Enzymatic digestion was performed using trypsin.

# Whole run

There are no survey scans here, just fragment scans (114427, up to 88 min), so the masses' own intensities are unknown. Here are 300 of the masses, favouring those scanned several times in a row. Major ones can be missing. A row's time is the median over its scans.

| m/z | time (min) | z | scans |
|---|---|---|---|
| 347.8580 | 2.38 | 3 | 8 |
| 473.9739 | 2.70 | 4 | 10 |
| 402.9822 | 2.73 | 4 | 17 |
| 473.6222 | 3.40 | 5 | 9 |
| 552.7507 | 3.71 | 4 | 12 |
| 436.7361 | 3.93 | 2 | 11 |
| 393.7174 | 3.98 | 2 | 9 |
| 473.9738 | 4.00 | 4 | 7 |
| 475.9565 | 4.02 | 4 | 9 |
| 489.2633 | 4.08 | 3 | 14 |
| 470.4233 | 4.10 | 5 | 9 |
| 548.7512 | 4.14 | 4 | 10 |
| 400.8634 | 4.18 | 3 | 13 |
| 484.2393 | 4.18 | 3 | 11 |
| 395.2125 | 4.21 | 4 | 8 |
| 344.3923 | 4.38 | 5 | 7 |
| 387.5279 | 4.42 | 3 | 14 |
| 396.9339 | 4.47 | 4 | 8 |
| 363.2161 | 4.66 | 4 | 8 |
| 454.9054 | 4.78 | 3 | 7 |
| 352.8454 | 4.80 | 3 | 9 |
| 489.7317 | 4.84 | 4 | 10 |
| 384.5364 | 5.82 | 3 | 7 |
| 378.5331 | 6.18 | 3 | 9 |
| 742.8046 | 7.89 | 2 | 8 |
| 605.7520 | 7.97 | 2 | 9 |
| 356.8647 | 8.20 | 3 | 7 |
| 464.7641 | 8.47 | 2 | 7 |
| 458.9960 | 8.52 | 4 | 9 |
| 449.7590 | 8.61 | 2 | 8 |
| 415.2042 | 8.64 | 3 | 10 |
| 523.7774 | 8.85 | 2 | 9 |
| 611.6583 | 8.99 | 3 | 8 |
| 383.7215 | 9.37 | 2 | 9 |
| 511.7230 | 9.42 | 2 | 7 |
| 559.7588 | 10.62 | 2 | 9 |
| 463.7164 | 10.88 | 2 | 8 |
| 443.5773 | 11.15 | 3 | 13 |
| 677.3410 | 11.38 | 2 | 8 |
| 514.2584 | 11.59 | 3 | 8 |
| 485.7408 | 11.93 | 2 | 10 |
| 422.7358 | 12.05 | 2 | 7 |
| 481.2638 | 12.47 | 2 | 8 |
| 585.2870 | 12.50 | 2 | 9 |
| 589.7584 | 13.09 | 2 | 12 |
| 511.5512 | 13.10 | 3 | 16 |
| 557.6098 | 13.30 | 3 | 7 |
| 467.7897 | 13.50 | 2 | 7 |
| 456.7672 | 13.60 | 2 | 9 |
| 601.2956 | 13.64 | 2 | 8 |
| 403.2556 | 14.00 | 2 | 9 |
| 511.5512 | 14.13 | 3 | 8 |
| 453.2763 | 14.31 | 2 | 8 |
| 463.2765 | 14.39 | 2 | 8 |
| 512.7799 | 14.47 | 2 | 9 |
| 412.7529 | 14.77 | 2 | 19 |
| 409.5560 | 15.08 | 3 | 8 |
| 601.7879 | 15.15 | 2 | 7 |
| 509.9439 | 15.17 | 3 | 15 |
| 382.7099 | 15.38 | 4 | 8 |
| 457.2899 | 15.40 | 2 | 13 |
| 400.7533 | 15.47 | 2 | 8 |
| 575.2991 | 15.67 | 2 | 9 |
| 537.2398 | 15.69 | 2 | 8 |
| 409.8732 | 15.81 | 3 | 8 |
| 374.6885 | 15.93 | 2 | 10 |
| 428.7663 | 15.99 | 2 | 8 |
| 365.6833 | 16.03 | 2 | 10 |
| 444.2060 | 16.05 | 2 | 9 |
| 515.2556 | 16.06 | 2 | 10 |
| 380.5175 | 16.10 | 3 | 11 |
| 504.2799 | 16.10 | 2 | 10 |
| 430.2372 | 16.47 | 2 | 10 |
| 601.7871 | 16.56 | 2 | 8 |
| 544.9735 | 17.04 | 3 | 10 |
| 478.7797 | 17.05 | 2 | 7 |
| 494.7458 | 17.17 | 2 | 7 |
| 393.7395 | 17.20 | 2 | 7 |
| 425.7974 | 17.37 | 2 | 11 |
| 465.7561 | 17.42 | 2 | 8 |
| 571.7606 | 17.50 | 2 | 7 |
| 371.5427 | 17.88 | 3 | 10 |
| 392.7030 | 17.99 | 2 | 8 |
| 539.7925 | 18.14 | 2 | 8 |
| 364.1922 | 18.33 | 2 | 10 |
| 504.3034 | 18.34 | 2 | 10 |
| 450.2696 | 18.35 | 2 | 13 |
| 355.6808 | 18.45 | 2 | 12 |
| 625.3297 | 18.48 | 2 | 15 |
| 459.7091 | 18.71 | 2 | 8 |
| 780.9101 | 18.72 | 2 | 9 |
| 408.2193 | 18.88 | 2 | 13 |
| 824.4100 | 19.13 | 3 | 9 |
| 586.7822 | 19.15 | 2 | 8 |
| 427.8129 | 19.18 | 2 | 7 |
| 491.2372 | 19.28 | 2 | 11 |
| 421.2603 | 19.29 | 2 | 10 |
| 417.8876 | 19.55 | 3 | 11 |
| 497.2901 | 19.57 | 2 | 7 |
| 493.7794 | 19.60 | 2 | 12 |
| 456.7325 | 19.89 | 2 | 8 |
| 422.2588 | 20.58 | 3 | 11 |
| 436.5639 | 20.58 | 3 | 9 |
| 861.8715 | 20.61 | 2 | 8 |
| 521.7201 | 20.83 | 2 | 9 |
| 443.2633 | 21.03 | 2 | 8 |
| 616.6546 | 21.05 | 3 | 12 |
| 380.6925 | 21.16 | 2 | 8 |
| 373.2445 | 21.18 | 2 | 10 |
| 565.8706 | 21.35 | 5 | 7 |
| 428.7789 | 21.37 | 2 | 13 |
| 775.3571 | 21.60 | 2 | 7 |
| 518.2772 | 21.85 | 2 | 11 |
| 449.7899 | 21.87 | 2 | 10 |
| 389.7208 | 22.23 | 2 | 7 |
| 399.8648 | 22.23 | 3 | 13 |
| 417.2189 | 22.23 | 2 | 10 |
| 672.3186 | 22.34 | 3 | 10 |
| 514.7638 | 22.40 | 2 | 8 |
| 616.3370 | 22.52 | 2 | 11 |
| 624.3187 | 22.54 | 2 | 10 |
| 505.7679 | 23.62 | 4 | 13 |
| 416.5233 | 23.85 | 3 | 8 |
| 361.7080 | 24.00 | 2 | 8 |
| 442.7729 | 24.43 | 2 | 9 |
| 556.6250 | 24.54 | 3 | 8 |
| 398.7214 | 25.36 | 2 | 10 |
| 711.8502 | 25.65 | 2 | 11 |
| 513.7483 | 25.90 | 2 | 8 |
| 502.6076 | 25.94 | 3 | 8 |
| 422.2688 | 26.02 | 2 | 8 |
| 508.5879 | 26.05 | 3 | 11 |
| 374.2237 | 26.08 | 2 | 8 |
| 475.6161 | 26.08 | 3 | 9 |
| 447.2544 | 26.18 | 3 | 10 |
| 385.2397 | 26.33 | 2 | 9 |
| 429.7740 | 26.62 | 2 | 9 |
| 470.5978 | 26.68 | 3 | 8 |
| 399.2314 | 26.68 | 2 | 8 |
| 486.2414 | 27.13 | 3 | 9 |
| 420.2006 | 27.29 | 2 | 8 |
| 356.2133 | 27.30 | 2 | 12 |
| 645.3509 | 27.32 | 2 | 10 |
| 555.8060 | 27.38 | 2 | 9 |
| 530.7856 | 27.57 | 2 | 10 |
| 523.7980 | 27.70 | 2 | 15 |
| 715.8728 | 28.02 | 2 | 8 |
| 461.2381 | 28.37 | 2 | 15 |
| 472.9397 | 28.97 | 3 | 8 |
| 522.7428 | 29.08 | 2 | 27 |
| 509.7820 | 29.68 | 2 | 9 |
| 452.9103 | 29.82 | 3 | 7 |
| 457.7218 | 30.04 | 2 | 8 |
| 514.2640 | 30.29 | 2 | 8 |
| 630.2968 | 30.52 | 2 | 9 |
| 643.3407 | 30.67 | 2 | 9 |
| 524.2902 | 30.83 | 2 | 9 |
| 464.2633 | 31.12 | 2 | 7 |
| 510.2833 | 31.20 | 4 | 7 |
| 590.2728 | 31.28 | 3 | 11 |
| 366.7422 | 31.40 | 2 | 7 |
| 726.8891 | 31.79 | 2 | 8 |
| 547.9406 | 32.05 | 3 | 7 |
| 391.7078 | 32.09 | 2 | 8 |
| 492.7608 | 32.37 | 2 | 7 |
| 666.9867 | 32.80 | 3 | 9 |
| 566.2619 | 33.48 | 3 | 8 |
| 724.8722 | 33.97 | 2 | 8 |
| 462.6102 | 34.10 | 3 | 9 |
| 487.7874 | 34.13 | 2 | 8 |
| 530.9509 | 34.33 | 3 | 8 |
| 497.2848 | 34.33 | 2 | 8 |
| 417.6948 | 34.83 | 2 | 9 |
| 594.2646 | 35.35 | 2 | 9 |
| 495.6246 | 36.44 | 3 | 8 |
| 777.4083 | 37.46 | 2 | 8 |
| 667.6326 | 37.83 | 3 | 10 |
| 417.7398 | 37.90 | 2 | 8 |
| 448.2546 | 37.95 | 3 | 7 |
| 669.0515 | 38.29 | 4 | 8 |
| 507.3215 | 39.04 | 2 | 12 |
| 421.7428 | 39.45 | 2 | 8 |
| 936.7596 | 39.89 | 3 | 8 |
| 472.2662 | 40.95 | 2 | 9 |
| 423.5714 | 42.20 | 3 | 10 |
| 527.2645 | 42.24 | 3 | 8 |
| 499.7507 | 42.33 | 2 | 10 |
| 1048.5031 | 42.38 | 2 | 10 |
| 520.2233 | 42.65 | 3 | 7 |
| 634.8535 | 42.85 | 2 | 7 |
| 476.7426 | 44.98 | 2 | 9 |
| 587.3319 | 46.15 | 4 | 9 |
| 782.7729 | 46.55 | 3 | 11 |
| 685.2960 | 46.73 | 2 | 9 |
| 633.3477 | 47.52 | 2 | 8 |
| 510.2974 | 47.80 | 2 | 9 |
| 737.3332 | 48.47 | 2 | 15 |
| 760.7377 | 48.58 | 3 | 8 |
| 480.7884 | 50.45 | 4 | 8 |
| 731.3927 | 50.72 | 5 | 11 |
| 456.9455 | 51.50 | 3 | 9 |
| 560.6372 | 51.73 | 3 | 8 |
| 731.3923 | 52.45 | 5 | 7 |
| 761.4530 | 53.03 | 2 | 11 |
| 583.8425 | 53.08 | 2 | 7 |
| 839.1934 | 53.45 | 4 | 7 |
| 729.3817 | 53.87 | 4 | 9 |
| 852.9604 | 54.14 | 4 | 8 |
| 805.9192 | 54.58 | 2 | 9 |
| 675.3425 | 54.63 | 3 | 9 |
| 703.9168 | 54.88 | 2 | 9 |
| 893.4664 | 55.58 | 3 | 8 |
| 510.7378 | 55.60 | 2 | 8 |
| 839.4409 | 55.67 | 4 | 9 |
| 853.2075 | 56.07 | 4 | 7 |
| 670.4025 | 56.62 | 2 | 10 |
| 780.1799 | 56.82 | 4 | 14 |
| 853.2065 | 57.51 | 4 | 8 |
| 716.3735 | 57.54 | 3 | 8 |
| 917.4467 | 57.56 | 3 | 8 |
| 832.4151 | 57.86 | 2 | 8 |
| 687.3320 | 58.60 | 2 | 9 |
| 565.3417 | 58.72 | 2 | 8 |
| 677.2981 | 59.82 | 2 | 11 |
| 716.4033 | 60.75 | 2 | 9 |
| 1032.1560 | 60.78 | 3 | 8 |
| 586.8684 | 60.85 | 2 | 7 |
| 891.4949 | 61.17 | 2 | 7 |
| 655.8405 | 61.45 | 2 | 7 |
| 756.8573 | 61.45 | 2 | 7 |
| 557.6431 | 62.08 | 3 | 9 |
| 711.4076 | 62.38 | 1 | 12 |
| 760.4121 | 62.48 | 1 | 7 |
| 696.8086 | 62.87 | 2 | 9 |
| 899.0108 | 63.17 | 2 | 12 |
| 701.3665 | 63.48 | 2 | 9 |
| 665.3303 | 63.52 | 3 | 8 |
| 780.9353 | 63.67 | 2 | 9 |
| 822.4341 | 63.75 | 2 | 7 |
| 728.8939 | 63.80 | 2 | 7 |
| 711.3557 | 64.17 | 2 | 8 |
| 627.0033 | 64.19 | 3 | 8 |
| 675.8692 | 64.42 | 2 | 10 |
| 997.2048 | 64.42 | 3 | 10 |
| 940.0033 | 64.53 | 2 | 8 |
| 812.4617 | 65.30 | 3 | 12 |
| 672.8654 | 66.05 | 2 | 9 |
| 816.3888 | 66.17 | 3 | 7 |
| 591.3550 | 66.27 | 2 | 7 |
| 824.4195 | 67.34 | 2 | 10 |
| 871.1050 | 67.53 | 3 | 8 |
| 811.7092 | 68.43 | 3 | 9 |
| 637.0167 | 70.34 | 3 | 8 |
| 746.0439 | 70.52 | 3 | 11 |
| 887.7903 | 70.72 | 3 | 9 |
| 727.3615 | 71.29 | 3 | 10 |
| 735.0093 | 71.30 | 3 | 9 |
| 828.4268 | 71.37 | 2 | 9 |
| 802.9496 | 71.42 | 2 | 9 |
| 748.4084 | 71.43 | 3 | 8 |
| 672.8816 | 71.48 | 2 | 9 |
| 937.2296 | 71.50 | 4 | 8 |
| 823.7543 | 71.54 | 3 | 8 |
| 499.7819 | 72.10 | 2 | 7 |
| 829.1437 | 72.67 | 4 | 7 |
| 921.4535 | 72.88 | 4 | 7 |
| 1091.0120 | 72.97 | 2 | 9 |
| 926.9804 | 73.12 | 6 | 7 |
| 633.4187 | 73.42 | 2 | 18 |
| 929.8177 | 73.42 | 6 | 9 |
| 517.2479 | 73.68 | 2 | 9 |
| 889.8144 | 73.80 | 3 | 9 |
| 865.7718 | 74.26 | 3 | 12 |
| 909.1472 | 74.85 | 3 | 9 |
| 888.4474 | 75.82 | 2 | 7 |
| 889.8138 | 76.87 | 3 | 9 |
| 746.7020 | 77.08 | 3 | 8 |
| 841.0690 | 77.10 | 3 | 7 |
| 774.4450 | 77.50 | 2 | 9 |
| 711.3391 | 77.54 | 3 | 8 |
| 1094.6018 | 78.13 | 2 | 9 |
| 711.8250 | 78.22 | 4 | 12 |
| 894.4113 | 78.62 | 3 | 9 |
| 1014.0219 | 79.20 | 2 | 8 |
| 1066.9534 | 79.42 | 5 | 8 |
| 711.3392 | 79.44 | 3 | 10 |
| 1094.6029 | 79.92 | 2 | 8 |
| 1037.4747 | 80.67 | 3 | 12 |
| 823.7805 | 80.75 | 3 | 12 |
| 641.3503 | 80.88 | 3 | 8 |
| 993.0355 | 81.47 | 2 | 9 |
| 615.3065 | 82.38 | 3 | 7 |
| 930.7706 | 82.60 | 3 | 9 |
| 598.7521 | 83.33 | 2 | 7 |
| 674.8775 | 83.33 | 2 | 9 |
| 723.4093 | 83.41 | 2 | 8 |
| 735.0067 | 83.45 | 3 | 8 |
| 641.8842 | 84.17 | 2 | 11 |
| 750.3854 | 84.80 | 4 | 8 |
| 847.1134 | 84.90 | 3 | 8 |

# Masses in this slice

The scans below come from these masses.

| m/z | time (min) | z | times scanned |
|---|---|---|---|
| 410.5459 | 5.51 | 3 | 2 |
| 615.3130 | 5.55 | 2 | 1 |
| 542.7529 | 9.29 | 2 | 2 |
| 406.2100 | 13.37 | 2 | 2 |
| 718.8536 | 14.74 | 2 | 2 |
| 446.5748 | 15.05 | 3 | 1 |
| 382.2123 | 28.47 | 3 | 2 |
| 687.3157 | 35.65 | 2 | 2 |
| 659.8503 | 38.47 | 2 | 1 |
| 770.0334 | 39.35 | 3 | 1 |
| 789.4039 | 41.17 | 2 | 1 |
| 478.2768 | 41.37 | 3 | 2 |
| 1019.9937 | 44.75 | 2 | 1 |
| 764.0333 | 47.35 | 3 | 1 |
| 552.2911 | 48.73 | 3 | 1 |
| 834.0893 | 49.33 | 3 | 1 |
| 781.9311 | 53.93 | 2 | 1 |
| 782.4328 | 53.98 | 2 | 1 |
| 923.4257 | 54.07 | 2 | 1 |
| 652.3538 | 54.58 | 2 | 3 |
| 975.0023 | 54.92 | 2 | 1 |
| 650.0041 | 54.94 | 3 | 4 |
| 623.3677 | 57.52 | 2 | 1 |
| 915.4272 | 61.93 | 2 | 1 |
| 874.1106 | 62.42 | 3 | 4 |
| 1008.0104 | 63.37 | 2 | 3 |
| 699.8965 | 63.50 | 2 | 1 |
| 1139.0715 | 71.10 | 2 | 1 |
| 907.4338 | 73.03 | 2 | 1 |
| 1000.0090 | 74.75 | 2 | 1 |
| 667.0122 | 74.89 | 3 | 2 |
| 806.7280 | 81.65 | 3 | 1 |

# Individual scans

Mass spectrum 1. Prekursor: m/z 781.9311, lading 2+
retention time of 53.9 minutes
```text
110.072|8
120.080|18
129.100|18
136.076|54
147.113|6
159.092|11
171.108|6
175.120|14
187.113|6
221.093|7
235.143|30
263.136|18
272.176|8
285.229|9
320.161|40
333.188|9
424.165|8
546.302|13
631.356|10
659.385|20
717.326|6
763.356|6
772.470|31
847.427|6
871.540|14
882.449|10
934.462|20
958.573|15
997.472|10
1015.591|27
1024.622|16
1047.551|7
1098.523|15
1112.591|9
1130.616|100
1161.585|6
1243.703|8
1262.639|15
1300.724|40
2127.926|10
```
Candidate peptides:
1. VYGLN(+0.98)GSVLLNVSAR, secure
Ion assignments: 136.08 Imm-Y, 175.12 y(1), 221.09 internal YG, 235.14 a(2), 263.14 b(2), 320.16 b(3), 333.19 y(3), 546.30 y(5), 659.39 y(6), 772.47 y(7), 871.54 y(8), 958.57 y(9), 1015.59 y(10), 1130.62 y(11), 1243.70 y(12), 1300.72 y(13)

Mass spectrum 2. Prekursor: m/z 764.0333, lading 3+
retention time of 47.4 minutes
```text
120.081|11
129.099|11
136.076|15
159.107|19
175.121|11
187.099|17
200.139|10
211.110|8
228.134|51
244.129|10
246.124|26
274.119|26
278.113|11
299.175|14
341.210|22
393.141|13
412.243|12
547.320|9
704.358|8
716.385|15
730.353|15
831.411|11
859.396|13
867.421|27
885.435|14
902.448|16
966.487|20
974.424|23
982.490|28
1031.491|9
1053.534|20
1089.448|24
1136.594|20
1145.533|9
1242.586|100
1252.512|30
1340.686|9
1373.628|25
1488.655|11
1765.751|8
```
Candidate peptides:
1. INLAINYDMPNEADQYLHR, secure
Ion assignments: 136.08 Imm-Y, 175.12 y(1), 200.14 a(2), 211.11 b(2)-17, 228.13 b(2), 278.11 internal NY, 393.14 internal NYD, 716.39 y(5), 831.41 y(6), 902.45 y(7), 1031.49 y(8), 1145.53 y(9), 1242.59 y(10), 1373.63 y(11), 1488.66 y(12), 1765.75 y(14)

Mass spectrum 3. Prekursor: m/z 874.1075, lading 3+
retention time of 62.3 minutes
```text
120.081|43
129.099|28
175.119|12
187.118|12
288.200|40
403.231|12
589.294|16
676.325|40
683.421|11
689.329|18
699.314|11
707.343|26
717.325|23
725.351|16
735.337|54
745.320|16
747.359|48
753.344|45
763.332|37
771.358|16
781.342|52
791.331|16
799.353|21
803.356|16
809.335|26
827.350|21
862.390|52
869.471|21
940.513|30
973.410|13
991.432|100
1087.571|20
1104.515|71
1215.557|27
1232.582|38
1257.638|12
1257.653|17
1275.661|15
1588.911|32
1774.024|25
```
Candidate peptides:
1. AKVEAALADAFSTLQIEDASADDLR, secure
Ion assignments: 120.08 Imm-F, 175.12 y(1), 288.20 y(2), 403.23 y(3), 589.29 y(5), 676.33 y(6), 683.42 b(7), 747.36 y(7), 862.39 y(8), 869.47 b(9), 940.51 b(10), 973.41 y(9)-18, 991.43 y(9), 1087.57 b(11), 1104.52 y(10), 1215.56 y(11)-17, 1232.58 y(11), 1257.65 b(13)-18, 1275.66 b(13)

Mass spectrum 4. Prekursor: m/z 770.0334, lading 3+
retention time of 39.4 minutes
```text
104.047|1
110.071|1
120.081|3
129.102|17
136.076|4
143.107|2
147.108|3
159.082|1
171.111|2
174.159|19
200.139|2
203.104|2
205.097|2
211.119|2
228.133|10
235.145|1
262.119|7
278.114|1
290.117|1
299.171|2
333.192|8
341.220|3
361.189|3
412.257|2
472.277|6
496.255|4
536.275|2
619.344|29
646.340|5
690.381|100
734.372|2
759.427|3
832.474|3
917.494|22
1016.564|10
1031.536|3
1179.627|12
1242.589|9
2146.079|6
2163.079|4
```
Candidate peptides:
1. INLAINYDM(+15.99)PNEADQYLHR as its M+2 isotope, uncertain
2. INLAIN(+0.98)YDM(+15.99)PNEADQYLHR as its M+1 isotope, outside chance
The extra dalton could be deamidation or an isotope peak.
Ion assignments (best match): 110.07 Imm-H, 136.08 Imm-Y, 200.14 a(2), 228.13 b(2), 341.22 b(3), 412.26 b(4), 1242.59 y(10)

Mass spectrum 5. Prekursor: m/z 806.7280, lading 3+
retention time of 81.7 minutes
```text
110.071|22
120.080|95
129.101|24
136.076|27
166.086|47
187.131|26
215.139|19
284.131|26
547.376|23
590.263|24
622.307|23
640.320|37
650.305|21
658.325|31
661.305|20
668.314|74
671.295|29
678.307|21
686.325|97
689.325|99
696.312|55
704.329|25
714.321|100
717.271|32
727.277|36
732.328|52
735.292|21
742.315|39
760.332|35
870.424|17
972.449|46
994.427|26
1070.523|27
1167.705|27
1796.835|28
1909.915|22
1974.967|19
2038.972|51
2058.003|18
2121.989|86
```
Candidate peptides:
1. KGSMADVPADLM(+15.99)EQIHGLETLF, probable
Ion assignments: 110.07 Imm-H, 120.08 Imm-F, 166.09 y(1), 590.26 b(6), 658.33 y(11)-18^2, 689.33 b(7), 870.42 b(16)^2, 972.45 b(10), 1070.52 b(20)^2, 1796.84 b(17), 1909.92 b(18), 1974.97 b(19)-64, 2038.97 b(19), 2121.99 b(20)-18

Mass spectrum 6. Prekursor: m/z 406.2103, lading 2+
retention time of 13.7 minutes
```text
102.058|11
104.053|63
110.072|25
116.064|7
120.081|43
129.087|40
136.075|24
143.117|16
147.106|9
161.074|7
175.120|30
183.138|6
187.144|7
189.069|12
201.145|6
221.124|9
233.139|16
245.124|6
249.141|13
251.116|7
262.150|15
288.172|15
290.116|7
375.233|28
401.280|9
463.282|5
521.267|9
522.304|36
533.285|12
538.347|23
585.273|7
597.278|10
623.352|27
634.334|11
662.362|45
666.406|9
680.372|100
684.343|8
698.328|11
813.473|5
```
Candidate peptides:
1. MGTFISR, secure
Ion assignments: 104.05 Imm-M, 120.08 Imm-F, 161.07 a(2), 175.12 y(1), 189.07 b(2), 245.12 y(2)-17, 262.15 y(2), 290.12 b(3), 375.23 y(3), 522.30 y(4), 623.35 y(5), 662.36 y(6)-18, 680.37 y(6)

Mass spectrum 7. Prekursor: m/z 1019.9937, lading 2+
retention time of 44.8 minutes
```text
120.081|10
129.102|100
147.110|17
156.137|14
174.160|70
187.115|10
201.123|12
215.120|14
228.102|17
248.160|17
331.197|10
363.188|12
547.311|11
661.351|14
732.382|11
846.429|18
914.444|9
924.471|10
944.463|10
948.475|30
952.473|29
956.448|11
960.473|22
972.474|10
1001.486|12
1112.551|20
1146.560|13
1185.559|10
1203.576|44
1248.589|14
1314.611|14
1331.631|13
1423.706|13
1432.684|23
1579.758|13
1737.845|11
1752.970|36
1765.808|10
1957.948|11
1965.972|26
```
Candidate peptides:
1. STGLTFTQGWNNANALDTK, secure
Ion assignments: 120.08 Imm-F, 129.10 y(1)-18, 147.11 y(1), 228.10 b(3)-18, 248.16 y(2), 363.19 y(3), 547.31 y(5), 661.35 y(6), 732.38 y(7), 846.43 y(8), 960.47 y(9), 1146.56 y(10), 1185.56 y(11)-18, 1203.58 y(11), 1314.61 y(12)-17, 1331.63 y(12), 1432.68 y(13), 1579.76 y(14)

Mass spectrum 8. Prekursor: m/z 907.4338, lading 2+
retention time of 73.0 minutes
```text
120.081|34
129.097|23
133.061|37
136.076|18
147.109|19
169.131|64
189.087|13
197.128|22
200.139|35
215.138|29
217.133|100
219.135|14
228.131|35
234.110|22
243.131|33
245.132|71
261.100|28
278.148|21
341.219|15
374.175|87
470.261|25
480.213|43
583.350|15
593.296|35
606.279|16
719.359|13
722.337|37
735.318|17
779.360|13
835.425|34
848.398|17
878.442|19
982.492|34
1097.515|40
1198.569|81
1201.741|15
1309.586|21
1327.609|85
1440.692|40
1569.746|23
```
Candidate peptides:
1. LMEIETDFLEISDMK, secure
Ion assignments: 120.08 Imm-F, 217.13 a(2), 245.13 b(2), 374.18 b(3), 480.21 y(4), 593.30 y(5), 722.34 y(6), 835.43 y(7), 982.49 y(8), 1097.52 y(9), 1198.57 y(10), 1309.59 y(11)-18, 1327.61 y(11), 1440.69 y(12), 1569.75 y(13)

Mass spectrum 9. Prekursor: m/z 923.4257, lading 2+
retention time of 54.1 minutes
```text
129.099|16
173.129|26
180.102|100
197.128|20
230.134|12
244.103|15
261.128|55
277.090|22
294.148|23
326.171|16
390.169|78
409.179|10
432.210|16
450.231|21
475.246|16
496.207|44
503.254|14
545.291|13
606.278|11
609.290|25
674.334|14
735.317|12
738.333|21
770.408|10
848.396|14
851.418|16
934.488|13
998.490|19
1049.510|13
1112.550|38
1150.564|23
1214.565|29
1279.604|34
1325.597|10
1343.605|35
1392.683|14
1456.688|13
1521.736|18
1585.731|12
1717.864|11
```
Candidate peptides:
1. LM(+15.99)EIETDFLEISDM(+15.99)K, secure
Ion assignments: 197.13 b(2)-64, 261.13 b(2), 294.15 y(2), 326.17 b(3)-64, 390.17 b(3), 409.18 y(3), 432.21 y(4)-64, 496.21 y(4), 503.25 b(4), 545.29 y(5)-64, 609.29 y(5), 674.33 y(6)-64, 738.33 y(6), 851.42 y(7), 934.49 y(8)-64, 998.49 y(8), 1049.51 y(9)-64, 1150.56 y(10)-64, 1214.57 y(10), 1279.60 y(11)-64, 1325.60 y(11)-18, 1343.61 y(11), 1392.68 y(12)-64, 1456.69 y(12), 1521.74 y(13)-64, 1585.73 y(13)

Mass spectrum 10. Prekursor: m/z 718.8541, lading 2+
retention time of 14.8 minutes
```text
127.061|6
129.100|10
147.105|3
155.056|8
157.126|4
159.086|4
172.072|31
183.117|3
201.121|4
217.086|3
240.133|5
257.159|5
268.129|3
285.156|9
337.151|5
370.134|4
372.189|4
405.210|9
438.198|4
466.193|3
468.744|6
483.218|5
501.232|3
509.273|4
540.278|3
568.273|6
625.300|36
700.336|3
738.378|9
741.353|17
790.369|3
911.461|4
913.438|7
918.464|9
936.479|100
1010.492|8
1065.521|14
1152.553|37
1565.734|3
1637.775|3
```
Candidate peptides:
1. GNISEPTIGYGSNK, secure
Ion assignments: 172.07 b(2), 257.16 a(3), 268.13 b(3)-17, 285.16 b(3), 372.19 b(4), 405.21 y(4), 468.74 y(9)^2, 483.22 b(5)-18, 501.23 b(5), 568.27 y(5), 625.30 y(6), 738.38 y(7), 918.46 y(9)-18, 936.48 y(9), 1065.52 y(10), 1152.55 y(11)

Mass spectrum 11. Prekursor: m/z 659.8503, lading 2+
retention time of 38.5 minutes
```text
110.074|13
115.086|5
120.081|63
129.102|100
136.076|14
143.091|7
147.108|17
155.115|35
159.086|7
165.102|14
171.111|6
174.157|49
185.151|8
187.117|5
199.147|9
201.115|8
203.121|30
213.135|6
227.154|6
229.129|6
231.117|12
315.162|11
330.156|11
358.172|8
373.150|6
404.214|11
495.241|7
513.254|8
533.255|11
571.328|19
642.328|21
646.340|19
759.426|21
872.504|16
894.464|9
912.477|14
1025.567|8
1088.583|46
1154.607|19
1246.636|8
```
Candidate peptides:
1. VMSELLLEGEAK, secure
Ion assignments: 129.10 y(1)-18, 203.12 a(2), 231.12 b(2), 315.16 y(6)-17^2, 404.21 y(4), 533.26 y(5), 646.34 y(6), 759.43 y(7), 872.50 y(8), 1088.58 y(10)

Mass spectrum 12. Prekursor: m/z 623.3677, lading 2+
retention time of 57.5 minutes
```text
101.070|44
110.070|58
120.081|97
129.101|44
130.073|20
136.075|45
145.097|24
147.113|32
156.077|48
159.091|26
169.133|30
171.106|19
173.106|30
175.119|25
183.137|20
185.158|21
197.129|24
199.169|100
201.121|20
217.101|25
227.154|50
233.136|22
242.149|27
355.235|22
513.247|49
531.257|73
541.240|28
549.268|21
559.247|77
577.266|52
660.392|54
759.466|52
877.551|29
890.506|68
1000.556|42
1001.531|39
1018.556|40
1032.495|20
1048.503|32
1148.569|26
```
Candidate peptides:
1. ILQMVTDILAK as its M+1 isotope, secure
Ion assignments: 101.07 Imm-Q, 129.10 y(1)-18, 147.11 y(1), 201.12 y(2)-17, 355.24 b(3), 660.39 y(6), 759.47 y(7), 890.51 y(8), 1000.56 y(9)-18, 1001.53 y(9)-17, 1018.56 y(9)

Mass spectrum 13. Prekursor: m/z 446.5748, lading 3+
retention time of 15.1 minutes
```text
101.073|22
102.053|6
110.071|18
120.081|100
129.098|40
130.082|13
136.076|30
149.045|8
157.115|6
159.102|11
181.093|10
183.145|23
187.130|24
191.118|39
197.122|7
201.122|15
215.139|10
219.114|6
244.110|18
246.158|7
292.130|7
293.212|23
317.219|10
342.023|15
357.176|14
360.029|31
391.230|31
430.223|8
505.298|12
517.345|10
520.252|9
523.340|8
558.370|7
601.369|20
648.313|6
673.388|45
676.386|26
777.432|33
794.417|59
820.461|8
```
Candidate peptides:
1. FGQPLPGLHDQK as its M+1 isotope, uncertain
Ion assignments: 110.07 Imm-H, 120.08 Imm-F, 520.25 internal PGLHD, 648.31 internal PGLHDQ, 794.42 y(7)

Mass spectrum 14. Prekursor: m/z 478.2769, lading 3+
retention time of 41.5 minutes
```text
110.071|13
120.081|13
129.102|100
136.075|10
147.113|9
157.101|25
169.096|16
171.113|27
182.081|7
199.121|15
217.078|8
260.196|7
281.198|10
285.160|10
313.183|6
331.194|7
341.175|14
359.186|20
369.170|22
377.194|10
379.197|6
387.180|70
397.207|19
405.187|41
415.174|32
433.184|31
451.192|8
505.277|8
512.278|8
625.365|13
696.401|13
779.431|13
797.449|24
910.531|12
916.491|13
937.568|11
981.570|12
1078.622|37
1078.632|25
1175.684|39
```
Candidate peptides:
1. GVTPPAITALDHLK, secure
Ion assignments: 110.07 Imm-H, 129.10 a(2), 147.11 y(1), 169.10 internal PA, 260.20 y(2), 313.18 y(5)^2, 505.28 b(6)-18, 512.28 y(4), 625.37 y(5), 696.40 y(6), 779.43 y(7)-18, 797.45 y(7), 910.53 y(8), 981.57 y(9), 1078.62 y(10), 1175.68 y(11)

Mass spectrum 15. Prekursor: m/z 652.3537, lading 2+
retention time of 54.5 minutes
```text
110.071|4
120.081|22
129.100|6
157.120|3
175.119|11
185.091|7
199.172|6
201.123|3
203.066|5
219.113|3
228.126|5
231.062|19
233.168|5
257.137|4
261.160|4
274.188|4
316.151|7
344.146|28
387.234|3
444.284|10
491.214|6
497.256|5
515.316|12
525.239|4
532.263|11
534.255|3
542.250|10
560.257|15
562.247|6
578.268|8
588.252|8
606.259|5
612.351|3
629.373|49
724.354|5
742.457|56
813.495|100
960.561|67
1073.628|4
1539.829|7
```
Candidate peptides:
1. DDLFAINAGIVR, secure
Ion assignments: 120.08 Imm-F, 175.12 y(1), 203.07 a(2), 219.11 internal FA, 231.06 b(2), 261.16 internal LF, 274.19 y(2), 316.15 a(3), 344.15 b(3), 491.21 b(4), 534.26 a(5), 562.25 b(5), 612.35 y(6)-17, 629.37 y(6), 742.46 y(7), 813.50 y(8), 960.56 y(9)

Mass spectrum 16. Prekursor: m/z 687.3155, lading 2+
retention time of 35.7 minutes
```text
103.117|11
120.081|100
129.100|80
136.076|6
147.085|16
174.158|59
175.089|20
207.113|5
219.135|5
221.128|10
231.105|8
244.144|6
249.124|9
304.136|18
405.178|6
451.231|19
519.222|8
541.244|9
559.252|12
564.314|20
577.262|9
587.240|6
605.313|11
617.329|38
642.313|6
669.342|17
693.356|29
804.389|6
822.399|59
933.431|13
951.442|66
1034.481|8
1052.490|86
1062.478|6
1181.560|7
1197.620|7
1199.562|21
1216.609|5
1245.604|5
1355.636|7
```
Candidate peptides:
1. SSFTEEEIFER, secure
Ion assignments: 120.08 Imm-F, 221.13 internal FT-28, 249.12 internal FT, 405.18 b(4)-18, 451.23 y(3), 564.31 y(4), 693.36 y(5), 804.39 y(6)-18, 822.40 y(6), 933.43 y(7)-18, 951.44 y(7), 1034.48 y(8)-18, 1052.49 y(8), 1199.56 y(9)

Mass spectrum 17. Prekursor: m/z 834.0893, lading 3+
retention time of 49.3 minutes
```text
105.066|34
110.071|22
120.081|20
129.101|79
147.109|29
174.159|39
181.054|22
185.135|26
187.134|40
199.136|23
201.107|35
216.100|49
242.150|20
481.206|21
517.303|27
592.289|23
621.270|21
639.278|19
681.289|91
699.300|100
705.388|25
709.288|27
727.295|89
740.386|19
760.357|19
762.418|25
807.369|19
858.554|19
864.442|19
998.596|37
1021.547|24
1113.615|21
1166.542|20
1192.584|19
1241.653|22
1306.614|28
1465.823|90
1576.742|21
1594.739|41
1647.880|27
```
Candidate peptides:
1. SQPSNLLQLNVGNTM(+15.99)FVDEHLK, uncertain
Ion assignments: 110.07 Imm-H, 120.08 Imm-F, 129.10 y(1)-18, 216.10 b(2), 740.39 b(7), 760.36 y(13)^2, 1306.61 y(11)

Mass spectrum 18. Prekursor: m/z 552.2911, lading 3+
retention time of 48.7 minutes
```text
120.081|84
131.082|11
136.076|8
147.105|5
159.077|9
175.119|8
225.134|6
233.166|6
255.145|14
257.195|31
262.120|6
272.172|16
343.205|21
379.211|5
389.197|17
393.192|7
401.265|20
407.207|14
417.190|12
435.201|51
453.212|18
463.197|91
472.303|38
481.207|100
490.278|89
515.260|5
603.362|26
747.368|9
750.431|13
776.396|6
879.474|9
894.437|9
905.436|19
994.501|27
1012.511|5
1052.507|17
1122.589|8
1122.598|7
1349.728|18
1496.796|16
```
Candidate peptides:
1. GTFGGLKDEFIFAPR, secure
Ion assignments: 120.08 Imm-F, 131.08 a(2), 159.08 b(2), 175.12 y(1), 255.15 y(2)-17, 262.12 internal FGG, 272.17 y(2), 343.21 y(3), 490.28 y(4), 515.26 b(6)-18, 603.36 y(5), 750.43 y(6), 776.40 b(8), 879.47 y(7), 905.44 b(9), 994.50 y(8), 1052.51 b(10), 1122.60 y(9), 1349.73 y(12), 1496.80 y(13)

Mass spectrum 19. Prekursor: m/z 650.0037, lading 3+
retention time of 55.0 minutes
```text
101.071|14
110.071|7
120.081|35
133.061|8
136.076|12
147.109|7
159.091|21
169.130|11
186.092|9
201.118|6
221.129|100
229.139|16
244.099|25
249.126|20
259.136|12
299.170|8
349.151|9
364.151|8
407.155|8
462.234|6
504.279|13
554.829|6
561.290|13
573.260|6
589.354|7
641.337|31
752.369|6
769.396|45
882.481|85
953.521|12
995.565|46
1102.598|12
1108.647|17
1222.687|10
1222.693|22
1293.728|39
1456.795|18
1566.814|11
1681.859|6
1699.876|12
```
Candidate peptides:
1. TFDQYANLILQHTVER, secure
Ion assignments: 101.07 Imm-Q, 110.07 Imm-H, 120.08 Imm-F, 136.08 Imm-Y, 221.13 a(2), 249.13 b(2), 299.17 internal ANL, 349.15 internal YAN, 364.15 b(3), 407.16 internal DQY, 462.23 internal YANL, 504.28 y(4), 554.83 y(9)^2, 641.34 y(5), 752.37 y(6)-17, 769.40 y(6), 882.48 y(7), 995.57 y(8), 1108.65 y(9), 1222.69 y(10), 1293.73 y(11), 1456.80 y(12), 1681.86 y(14)-18, 1699.88 y(14)

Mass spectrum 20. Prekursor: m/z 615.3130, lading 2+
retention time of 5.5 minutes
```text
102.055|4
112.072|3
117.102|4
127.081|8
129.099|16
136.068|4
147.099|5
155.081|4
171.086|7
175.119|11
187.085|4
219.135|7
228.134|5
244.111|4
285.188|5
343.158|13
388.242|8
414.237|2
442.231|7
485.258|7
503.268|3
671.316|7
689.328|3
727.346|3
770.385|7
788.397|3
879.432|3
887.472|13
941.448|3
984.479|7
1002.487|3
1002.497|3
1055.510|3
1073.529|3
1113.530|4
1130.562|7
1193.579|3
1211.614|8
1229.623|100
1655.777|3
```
Candidate peptides:
1. VQDVVGEN(+0.98)GRR, probable
Ion assignments: 102.06 Imm-E, 175.12 y(1), 228.13 b(2), 343.16 b(3), 388.24 y(3), 414.24 a(4), 442.23 b(4), 485.26 y(4)-18, 503.27 y(4), 671.32 y(6)-18, 689.33 y(6), 770.39 y(7)-18, 788.40 y(7), 887.47 y(8), 984.48 y(9)-18, 1002.50 y(9), 1055.51 b(10), 1113.53 y(10)-17, 1130.56 y(10), 1229.62 precursor

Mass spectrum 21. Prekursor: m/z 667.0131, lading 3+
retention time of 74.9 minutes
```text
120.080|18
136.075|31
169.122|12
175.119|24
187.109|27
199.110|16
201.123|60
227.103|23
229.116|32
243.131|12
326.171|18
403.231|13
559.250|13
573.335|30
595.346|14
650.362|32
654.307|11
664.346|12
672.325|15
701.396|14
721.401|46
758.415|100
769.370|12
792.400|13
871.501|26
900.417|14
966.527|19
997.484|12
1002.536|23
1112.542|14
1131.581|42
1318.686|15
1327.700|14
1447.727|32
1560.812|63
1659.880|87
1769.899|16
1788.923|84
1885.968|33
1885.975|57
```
Candidate peptides:
1. DIIESNPVEMLGQGIIDR, secure
Ion assignments: 175.12 y(1), 201.12 a(2), 229.12 b(2), 326.17 internal PVE, 403.23 y(3), 573.34 y(5), 654.31 b(6)-18, 664.35 y(12)^2, 672.33 b(6), 701.40 y(6), 758.42 y(7), 769.37 b(7), 871.50 y(8), 997.48 b(9), 1002.54 y(9), 1131.58 y(10), 1327.70 y(12)

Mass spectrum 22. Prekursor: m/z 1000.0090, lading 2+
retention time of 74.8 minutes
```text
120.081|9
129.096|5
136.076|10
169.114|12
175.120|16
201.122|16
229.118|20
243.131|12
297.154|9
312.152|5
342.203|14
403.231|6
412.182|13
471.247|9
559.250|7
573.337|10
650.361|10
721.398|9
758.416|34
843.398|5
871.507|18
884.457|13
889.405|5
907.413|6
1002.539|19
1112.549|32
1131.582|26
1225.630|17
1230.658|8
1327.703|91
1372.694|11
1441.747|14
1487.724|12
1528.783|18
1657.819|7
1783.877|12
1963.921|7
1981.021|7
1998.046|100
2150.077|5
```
Same neutral mass as scan 21, in a different charge state and at about the same time. The peaks in common include that scan's y(1), y(3), y(5), y(7), y(8), y(9), y(10) and y(12).
Candidate peptides:
1. DIIESNPVEMLGQGIIDR, secure
Ion assignments: 175.12 y(1), 201.12 a(2), 229.12 b(2), 342.20 b(3), 403.23 y(3), 471.25 b(4), 573.34 y(5), 758.42 y(7), 871.51 y(8), 1002.54 y(9), 1131.58 y(10), 1230.66 y(11), 1327.70 y(12), 1441.75 y(13), 1528.78 y(14), 1657.82 y(15)

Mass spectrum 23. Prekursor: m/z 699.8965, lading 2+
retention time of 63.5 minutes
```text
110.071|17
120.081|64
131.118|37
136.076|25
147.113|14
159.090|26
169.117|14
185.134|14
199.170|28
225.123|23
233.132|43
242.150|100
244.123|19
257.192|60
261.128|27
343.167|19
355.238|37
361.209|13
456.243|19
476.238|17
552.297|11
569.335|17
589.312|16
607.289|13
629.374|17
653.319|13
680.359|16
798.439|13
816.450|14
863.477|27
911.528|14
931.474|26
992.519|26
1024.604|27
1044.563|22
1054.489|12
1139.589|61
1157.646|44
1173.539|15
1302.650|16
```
Candidate peptides:
1. IQLIDNLLDKVD, secure
Ion assignments: 225.12 b(2)-17, 242.15 b(2), 355.24 b(3), 361.21 y(3), 476.24 y(4), 680.36 b(6)-17, 798.44 y(7)-18, 816.45 y(7), 931.47 y(8), 1044.56 y(9), 1157.65 y(10)

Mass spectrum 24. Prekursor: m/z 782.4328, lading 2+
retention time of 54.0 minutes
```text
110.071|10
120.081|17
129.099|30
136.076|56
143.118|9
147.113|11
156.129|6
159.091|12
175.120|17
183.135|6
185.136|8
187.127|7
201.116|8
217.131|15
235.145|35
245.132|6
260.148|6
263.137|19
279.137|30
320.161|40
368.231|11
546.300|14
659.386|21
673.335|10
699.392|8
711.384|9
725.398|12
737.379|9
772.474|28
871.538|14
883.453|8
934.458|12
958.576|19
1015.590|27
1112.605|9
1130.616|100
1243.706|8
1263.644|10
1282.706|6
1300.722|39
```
Candidate peptides:
1. VYGLN(+0.98)GSVLLNVSAR as its M+1 isotope, probable
Ion assignments: 136.08 Imm-Y, 175.12 y(1), 235.15 a(2), 245.13 b(2)-18, 263.14 b(2), 320.16 b(3), 546.30 y(5), 659.39 y(6), 772.47 y(7), 871.54 y(8), 958.58 y(9), 1015.59 y(10), 1112.61 y(11)-18, 1130.62 y(11), 1243.71 y(12), 1282.71 y(13)-18, 1300.72 y(13)

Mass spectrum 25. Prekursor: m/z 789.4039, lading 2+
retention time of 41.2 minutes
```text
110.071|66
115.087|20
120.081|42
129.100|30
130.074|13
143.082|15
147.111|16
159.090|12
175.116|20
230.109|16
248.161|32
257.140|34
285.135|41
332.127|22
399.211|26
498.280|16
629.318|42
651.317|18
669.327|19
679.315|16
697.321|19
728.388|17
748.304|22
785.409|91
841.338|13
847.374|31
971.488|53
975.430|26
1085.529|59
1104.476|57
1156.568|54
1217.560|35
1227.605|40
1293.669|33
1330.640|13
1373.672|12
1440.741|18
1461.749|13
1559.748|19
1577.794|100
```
Candidate peptides:
1. HFGENYVQELITK, secure
Ion assignments: 110.07 Imm-H, 120.08 Imm-F, 147.11 y(1), 248.16 y(2), 257.14 a(2), 285.14 b(2), 748.30 b(6), 847.37 b(7), 975.43 b(8), 1104.48 b(9), 1217.56 b(10), 1293.67 y(11), 1330.64 b(11), 1440.74 y(12), 1577.79 precursor

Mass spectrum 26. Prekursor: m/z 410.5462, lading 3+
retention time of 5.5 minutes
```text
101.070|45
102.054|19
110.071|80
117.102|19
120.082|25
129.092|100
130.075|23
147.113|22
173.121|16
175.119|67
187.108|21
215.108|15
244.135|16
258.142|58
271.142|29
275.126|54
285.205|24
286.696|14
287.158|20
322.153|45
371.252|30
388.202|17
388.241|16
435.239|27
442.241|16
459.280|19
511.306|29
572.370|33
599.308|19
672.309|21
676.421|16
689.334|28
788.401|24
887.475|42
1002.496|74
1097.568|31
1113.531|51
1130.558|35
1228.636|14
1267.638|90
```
Same neutral mass as scan 20, at another charge and at about the same time. Shared peaks include that scan's y(1), y(3), y(6), y(7), y(8), y(9) and y(10).
Candidate peptides:
1. VQDVVGEN(+0.98)GRR, secure
Ion assignments: 101.07 Imm-Q, 102.05 Imm-E, 175.12 y(1), 388.24 y(3), 672.31 y(6)-17, 689.33 y(6), 788.40 y(7), 887.48 y(8), 1002.50 y(9), 1113.53 y(10)-17, 1130.56 y(10)

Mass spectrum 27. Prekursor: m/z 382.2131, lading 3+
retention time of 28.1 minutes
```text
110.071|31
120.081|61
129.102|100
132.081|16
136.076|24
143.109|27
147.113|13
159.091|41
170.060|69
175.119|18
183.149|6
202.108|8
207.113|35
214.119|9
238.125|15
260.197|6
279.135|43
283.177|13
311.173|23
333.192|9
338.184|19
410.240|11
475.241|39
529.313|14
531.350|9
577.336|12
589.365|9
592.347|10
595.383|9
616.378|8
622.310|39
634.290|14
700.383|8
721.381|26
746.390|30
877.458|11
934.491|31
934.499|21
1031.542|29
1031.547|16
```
Candidate peptides:
1. LPGGVVFHYR, secure
Ion assignments: 110.07 Imm-H, 120.08 Imm-F, 136.08 Imm-Y, 175.12 y(1), 183.15 a(2), 214.12 internal GGV, 238.13 y(3)^2, 311.17 internal PGGV, 338.18 y(2), 410.24 internal PGGVV, 475.24 y(3), 622.31 y(4), 721.38 y(5), 877.46 y(7), 934.49 y(8), 1031.54 y(9)

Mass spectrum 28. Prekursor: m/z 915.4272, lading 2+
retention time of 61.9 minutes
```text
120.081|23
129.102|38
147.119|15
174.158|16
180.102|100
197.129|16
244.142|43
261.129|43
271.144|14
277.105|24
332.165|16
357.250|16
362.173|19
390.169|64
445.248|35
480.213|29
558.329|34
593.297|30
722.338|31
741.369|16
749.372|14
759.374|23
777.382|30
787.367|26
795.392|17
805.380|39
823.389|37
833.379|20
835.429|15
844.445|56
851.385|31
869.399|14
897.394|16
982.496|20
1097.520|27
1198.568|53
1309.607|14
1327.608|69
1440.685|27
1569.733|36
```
Relative to scan 9, this peptide measures about 16.00 Da lighter. Recurring here: scan 9's b(2) and b(3). Moved by the same mass: scan 9's y(4) to 480.21, y(5) to 593.30, y(6) to 722.34, y(7) to 835.43, y(8) to 982.50.
Candidate peptides:
1. LM(+15.99)EIETDFLEISDMK, secure
Ion assignments: 120.08 Imm-F, 129.10 y(1)-18, 197.13 b(2)-64, 261.13 b(2), 362.17 a(3), 390.17 b(3), 480.21 y(4), 593.30 y(5), 722.34 y(6), 835.43 y(7), 982.50 y(8), 1097.52 y(9), 1198.57 y(10), 1309.61 y(11)-18, 1327.61 y(11), 1440.69 y(12), 1569.73 y(13)

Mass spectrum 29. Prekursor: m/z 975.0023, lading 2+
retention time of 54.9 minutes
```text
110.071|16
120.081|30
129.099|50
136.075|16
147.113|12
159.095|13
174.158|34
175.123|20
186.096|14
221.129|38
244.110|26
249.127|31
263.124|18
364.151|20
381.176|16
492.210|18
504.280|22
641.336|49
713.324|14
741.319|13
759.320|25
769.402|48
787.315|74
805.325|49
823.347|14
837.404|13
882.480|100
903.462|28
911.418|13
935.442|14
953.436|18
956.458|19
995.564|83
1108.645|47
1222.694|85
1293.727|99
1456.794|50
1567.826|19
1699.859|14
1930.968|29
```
Candidate peptides:
1. TFDQYANLILQHTVER as its M+1 isotope, secure
Ion assignments: 110.07 Imm-H, 120.08 Imm-F, 136.08 Imm-Y, 221.13 a(2), 249.13 b(2), 364.15 b(3), 492.21 b(4), 504.28 y(4), 641.34 y(5), 769.40 y(6), 882.48 y(7), 953.44 b(8), 995.56 y(8), 1108.65 y(9), 1222.69 y(10), 1293.73 y(11), 1456.79 y(12), 1567.83 y(13)-17

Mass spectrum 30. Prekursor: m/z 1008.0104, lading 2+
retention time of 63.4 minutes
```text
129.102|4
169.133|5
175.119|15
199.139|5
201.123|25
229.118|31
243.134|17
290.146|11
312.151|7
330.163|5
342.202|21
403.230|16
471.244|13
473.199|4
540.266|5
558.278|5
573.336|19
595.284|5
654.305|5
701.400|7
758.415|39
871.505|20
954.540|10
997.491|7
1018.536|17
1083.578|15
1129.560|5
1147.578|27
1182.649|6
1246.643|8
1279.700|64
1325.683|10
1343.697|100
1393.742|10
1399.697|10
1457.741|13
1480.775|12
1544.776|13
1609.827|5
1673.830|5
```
Compared with scan 21, the neutral mass is about 15.99 Da heavier. The peaks in common include that scan's b(2), b(9), y(1), y(3), y(5), y(6), y(7) and y(8). Moved by the same mass: scan 21's y(9) to 1018.54, y(10) to 1147.58, y(12) to 1343.70.
Candidate peptides:
1. DIIESNPVEM(+15.99)LGQGIIDR, secure
Ion assignments: 175.12 y(1), 201.12 a(2), 229.12 b(2), 243.13 internal IE, 290.15 y(2), 330.16 internal IES, 342.20 b(3), 403.23 y(3), 471.24 b(4), 540.27 b(5)-18, 558.28 b(5), 573.34 y(5), 654.31 b(6)-18, 701.40 y(6), 758.42 y(7), 871.51 y(8), 954.54 y(9)-64, 997.49 b(9), 1018.54 y(9), 1083.58 y(10)-64, 1129.56 y(10)-18, 1147.58 y(10), 1182.65 y(11)-64, 1246.64 y(11), 1279.70 y(12)-64, 1325.68 y(12)-18, 1343.70 y(12), 1393.74 y(13)-64, 1457.74 y(13), 1480.78 y(14)-64, 1544.78 y(14), 1609.83 y(15)-64, 1673.83 y(15)

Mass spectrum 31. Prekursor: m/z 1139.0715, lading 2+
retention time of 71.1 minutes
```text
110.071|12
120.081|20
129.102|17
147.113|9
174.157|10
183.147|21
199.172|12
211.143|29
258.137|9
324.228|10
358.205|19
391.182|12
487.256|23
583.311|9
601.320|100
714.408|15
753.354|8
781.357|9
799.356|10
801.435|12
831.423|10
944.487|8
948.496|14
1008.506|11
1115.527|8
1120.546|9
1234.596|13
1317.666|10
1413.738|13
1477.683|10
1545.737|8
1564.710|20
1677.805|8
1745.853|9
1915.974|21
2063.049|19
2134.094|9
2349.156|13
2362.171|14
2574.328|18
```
Candidate peptides:
1. LPIFEISDQGNDFSLPIDEK, secure
Ion assignments: 120.08 Imm-F, 129.10 y(1)-18, 147.11 y(1), 183.15 a(2), 211.14 b(2), 324.23 b(3), 391.18 y(3), 487.26 internal PIFE, 583.31 y(5)-18, 601.32 y(5), 714.41 y(6), 801.44 y(7), 948.50 y(8), 1234.60 y(11), 1477.68 y(13), 1545.74 b(14)-18, 1564.71 y(14), 1677.81 y(15)

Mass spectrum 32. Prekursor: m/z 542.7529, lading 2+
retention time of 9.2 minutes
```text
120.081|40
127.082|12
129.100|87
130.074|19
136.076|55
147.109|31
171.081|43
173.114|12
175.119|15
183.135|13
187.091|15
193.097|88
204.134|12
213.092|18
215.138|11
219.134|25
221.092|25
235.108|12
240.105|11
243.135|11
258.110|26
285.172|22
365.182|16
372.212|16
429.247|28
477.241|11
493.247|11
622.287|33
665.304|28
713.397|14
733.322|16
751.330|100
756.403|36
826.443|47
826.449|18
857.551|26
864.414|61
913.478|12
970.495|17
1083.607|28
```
Candidate peptides:
1. GYLEEQSMK, secure
Ion assignments: 136.08 Imm-Y, 193.10 a(2), 221.09 b(2), 365.18 y(3), 493.25 y(4), 622.29 y(5), 733.32 y(6)-18, 751.33 y(6), 864.41 y(7)

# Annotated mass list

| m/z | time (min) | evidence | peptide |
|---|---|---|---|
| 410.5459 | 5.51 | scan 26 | VQDVVGEN(+0.98)GRR |
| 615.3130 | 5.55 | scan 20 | VQDVVGEN(+0.98)GRR |
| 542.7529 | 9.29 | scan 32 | GYLEEQSMK |
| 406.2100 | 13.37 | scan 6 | MGTFISR |
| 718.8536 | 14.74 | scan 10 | GNISEPTIGYGSNK |
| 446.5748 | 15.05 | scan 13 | FGQPLPGLHDQK as its M+1 isotope (uncertain) |
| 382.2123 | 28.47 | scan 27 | LPGGVVFHYR |
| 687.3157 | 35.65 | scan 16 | SSFTEEEIFER |
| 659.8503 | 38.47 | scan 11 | VMSELLLEGEAK |
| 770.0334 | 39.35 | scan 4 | INLAINYDM(+15.99)PNEADQYLHR as its M+2 isotope (uncertain) |
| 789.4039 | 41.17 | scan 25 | HFGENYVQELITK |
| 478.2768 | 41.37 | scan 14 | GVTPPAITALDHLK |
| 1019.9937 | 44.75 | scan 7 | STGLTFTQGWNNANALDTK |
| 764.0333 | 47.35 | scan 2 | INLAINYDMPNEADQYLHR |
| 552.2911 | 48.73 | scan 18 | GTFGGLKDEFIFAPR |
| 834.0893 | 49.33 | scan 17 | SQPSNLLQLNVGNTM(+15.99)FVDEHLK (uncertain) |
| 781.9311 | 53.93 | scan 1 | VYGLN(+0.98)GSVLLNVSAR |
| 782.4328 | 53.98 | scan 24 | VYGLN(+0.98)GSVLLNVSAR as its M+1 isotope |
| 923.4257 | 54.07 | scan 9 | LM(+15.99)EIETDFLEISDM(+15.99)K |
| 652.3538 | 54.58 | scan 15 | DDLFAINAGIVR |
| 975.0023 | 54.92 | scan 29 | TFDQYANLILQHTVER as its M+1 isotope |
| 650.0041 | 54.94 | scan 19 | TFDQYANLILQHTVER |
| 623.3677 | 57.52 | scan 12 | ILQMVTDILAK as its M+1 isotope |
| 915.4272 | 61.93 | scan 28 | LM(+15.99)EIETDFLEISDMK |
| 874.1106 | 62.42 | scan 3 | AKVEAALADAFSTLQIEDASADDLR |
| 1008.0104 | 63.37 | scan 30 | DIIESNPVEM(+15.99)LGQGIIDR |
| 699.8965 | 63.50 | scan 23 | IQLIDNLLDKVD |
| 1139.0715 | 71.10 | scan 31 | LPIFEISDQGNDFSLPIDEK |
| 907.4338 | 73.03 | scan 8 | LMEIETDFLEISDMK |
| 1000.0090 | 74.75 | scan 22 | DIIESNPVEMLGQGIIDR |
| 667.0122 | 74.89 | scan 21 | DIIESNPVEMLGQGIIDR |
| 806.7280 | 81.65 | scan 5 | KGSMADVPADLM(+15.99)EQIHGLETLF |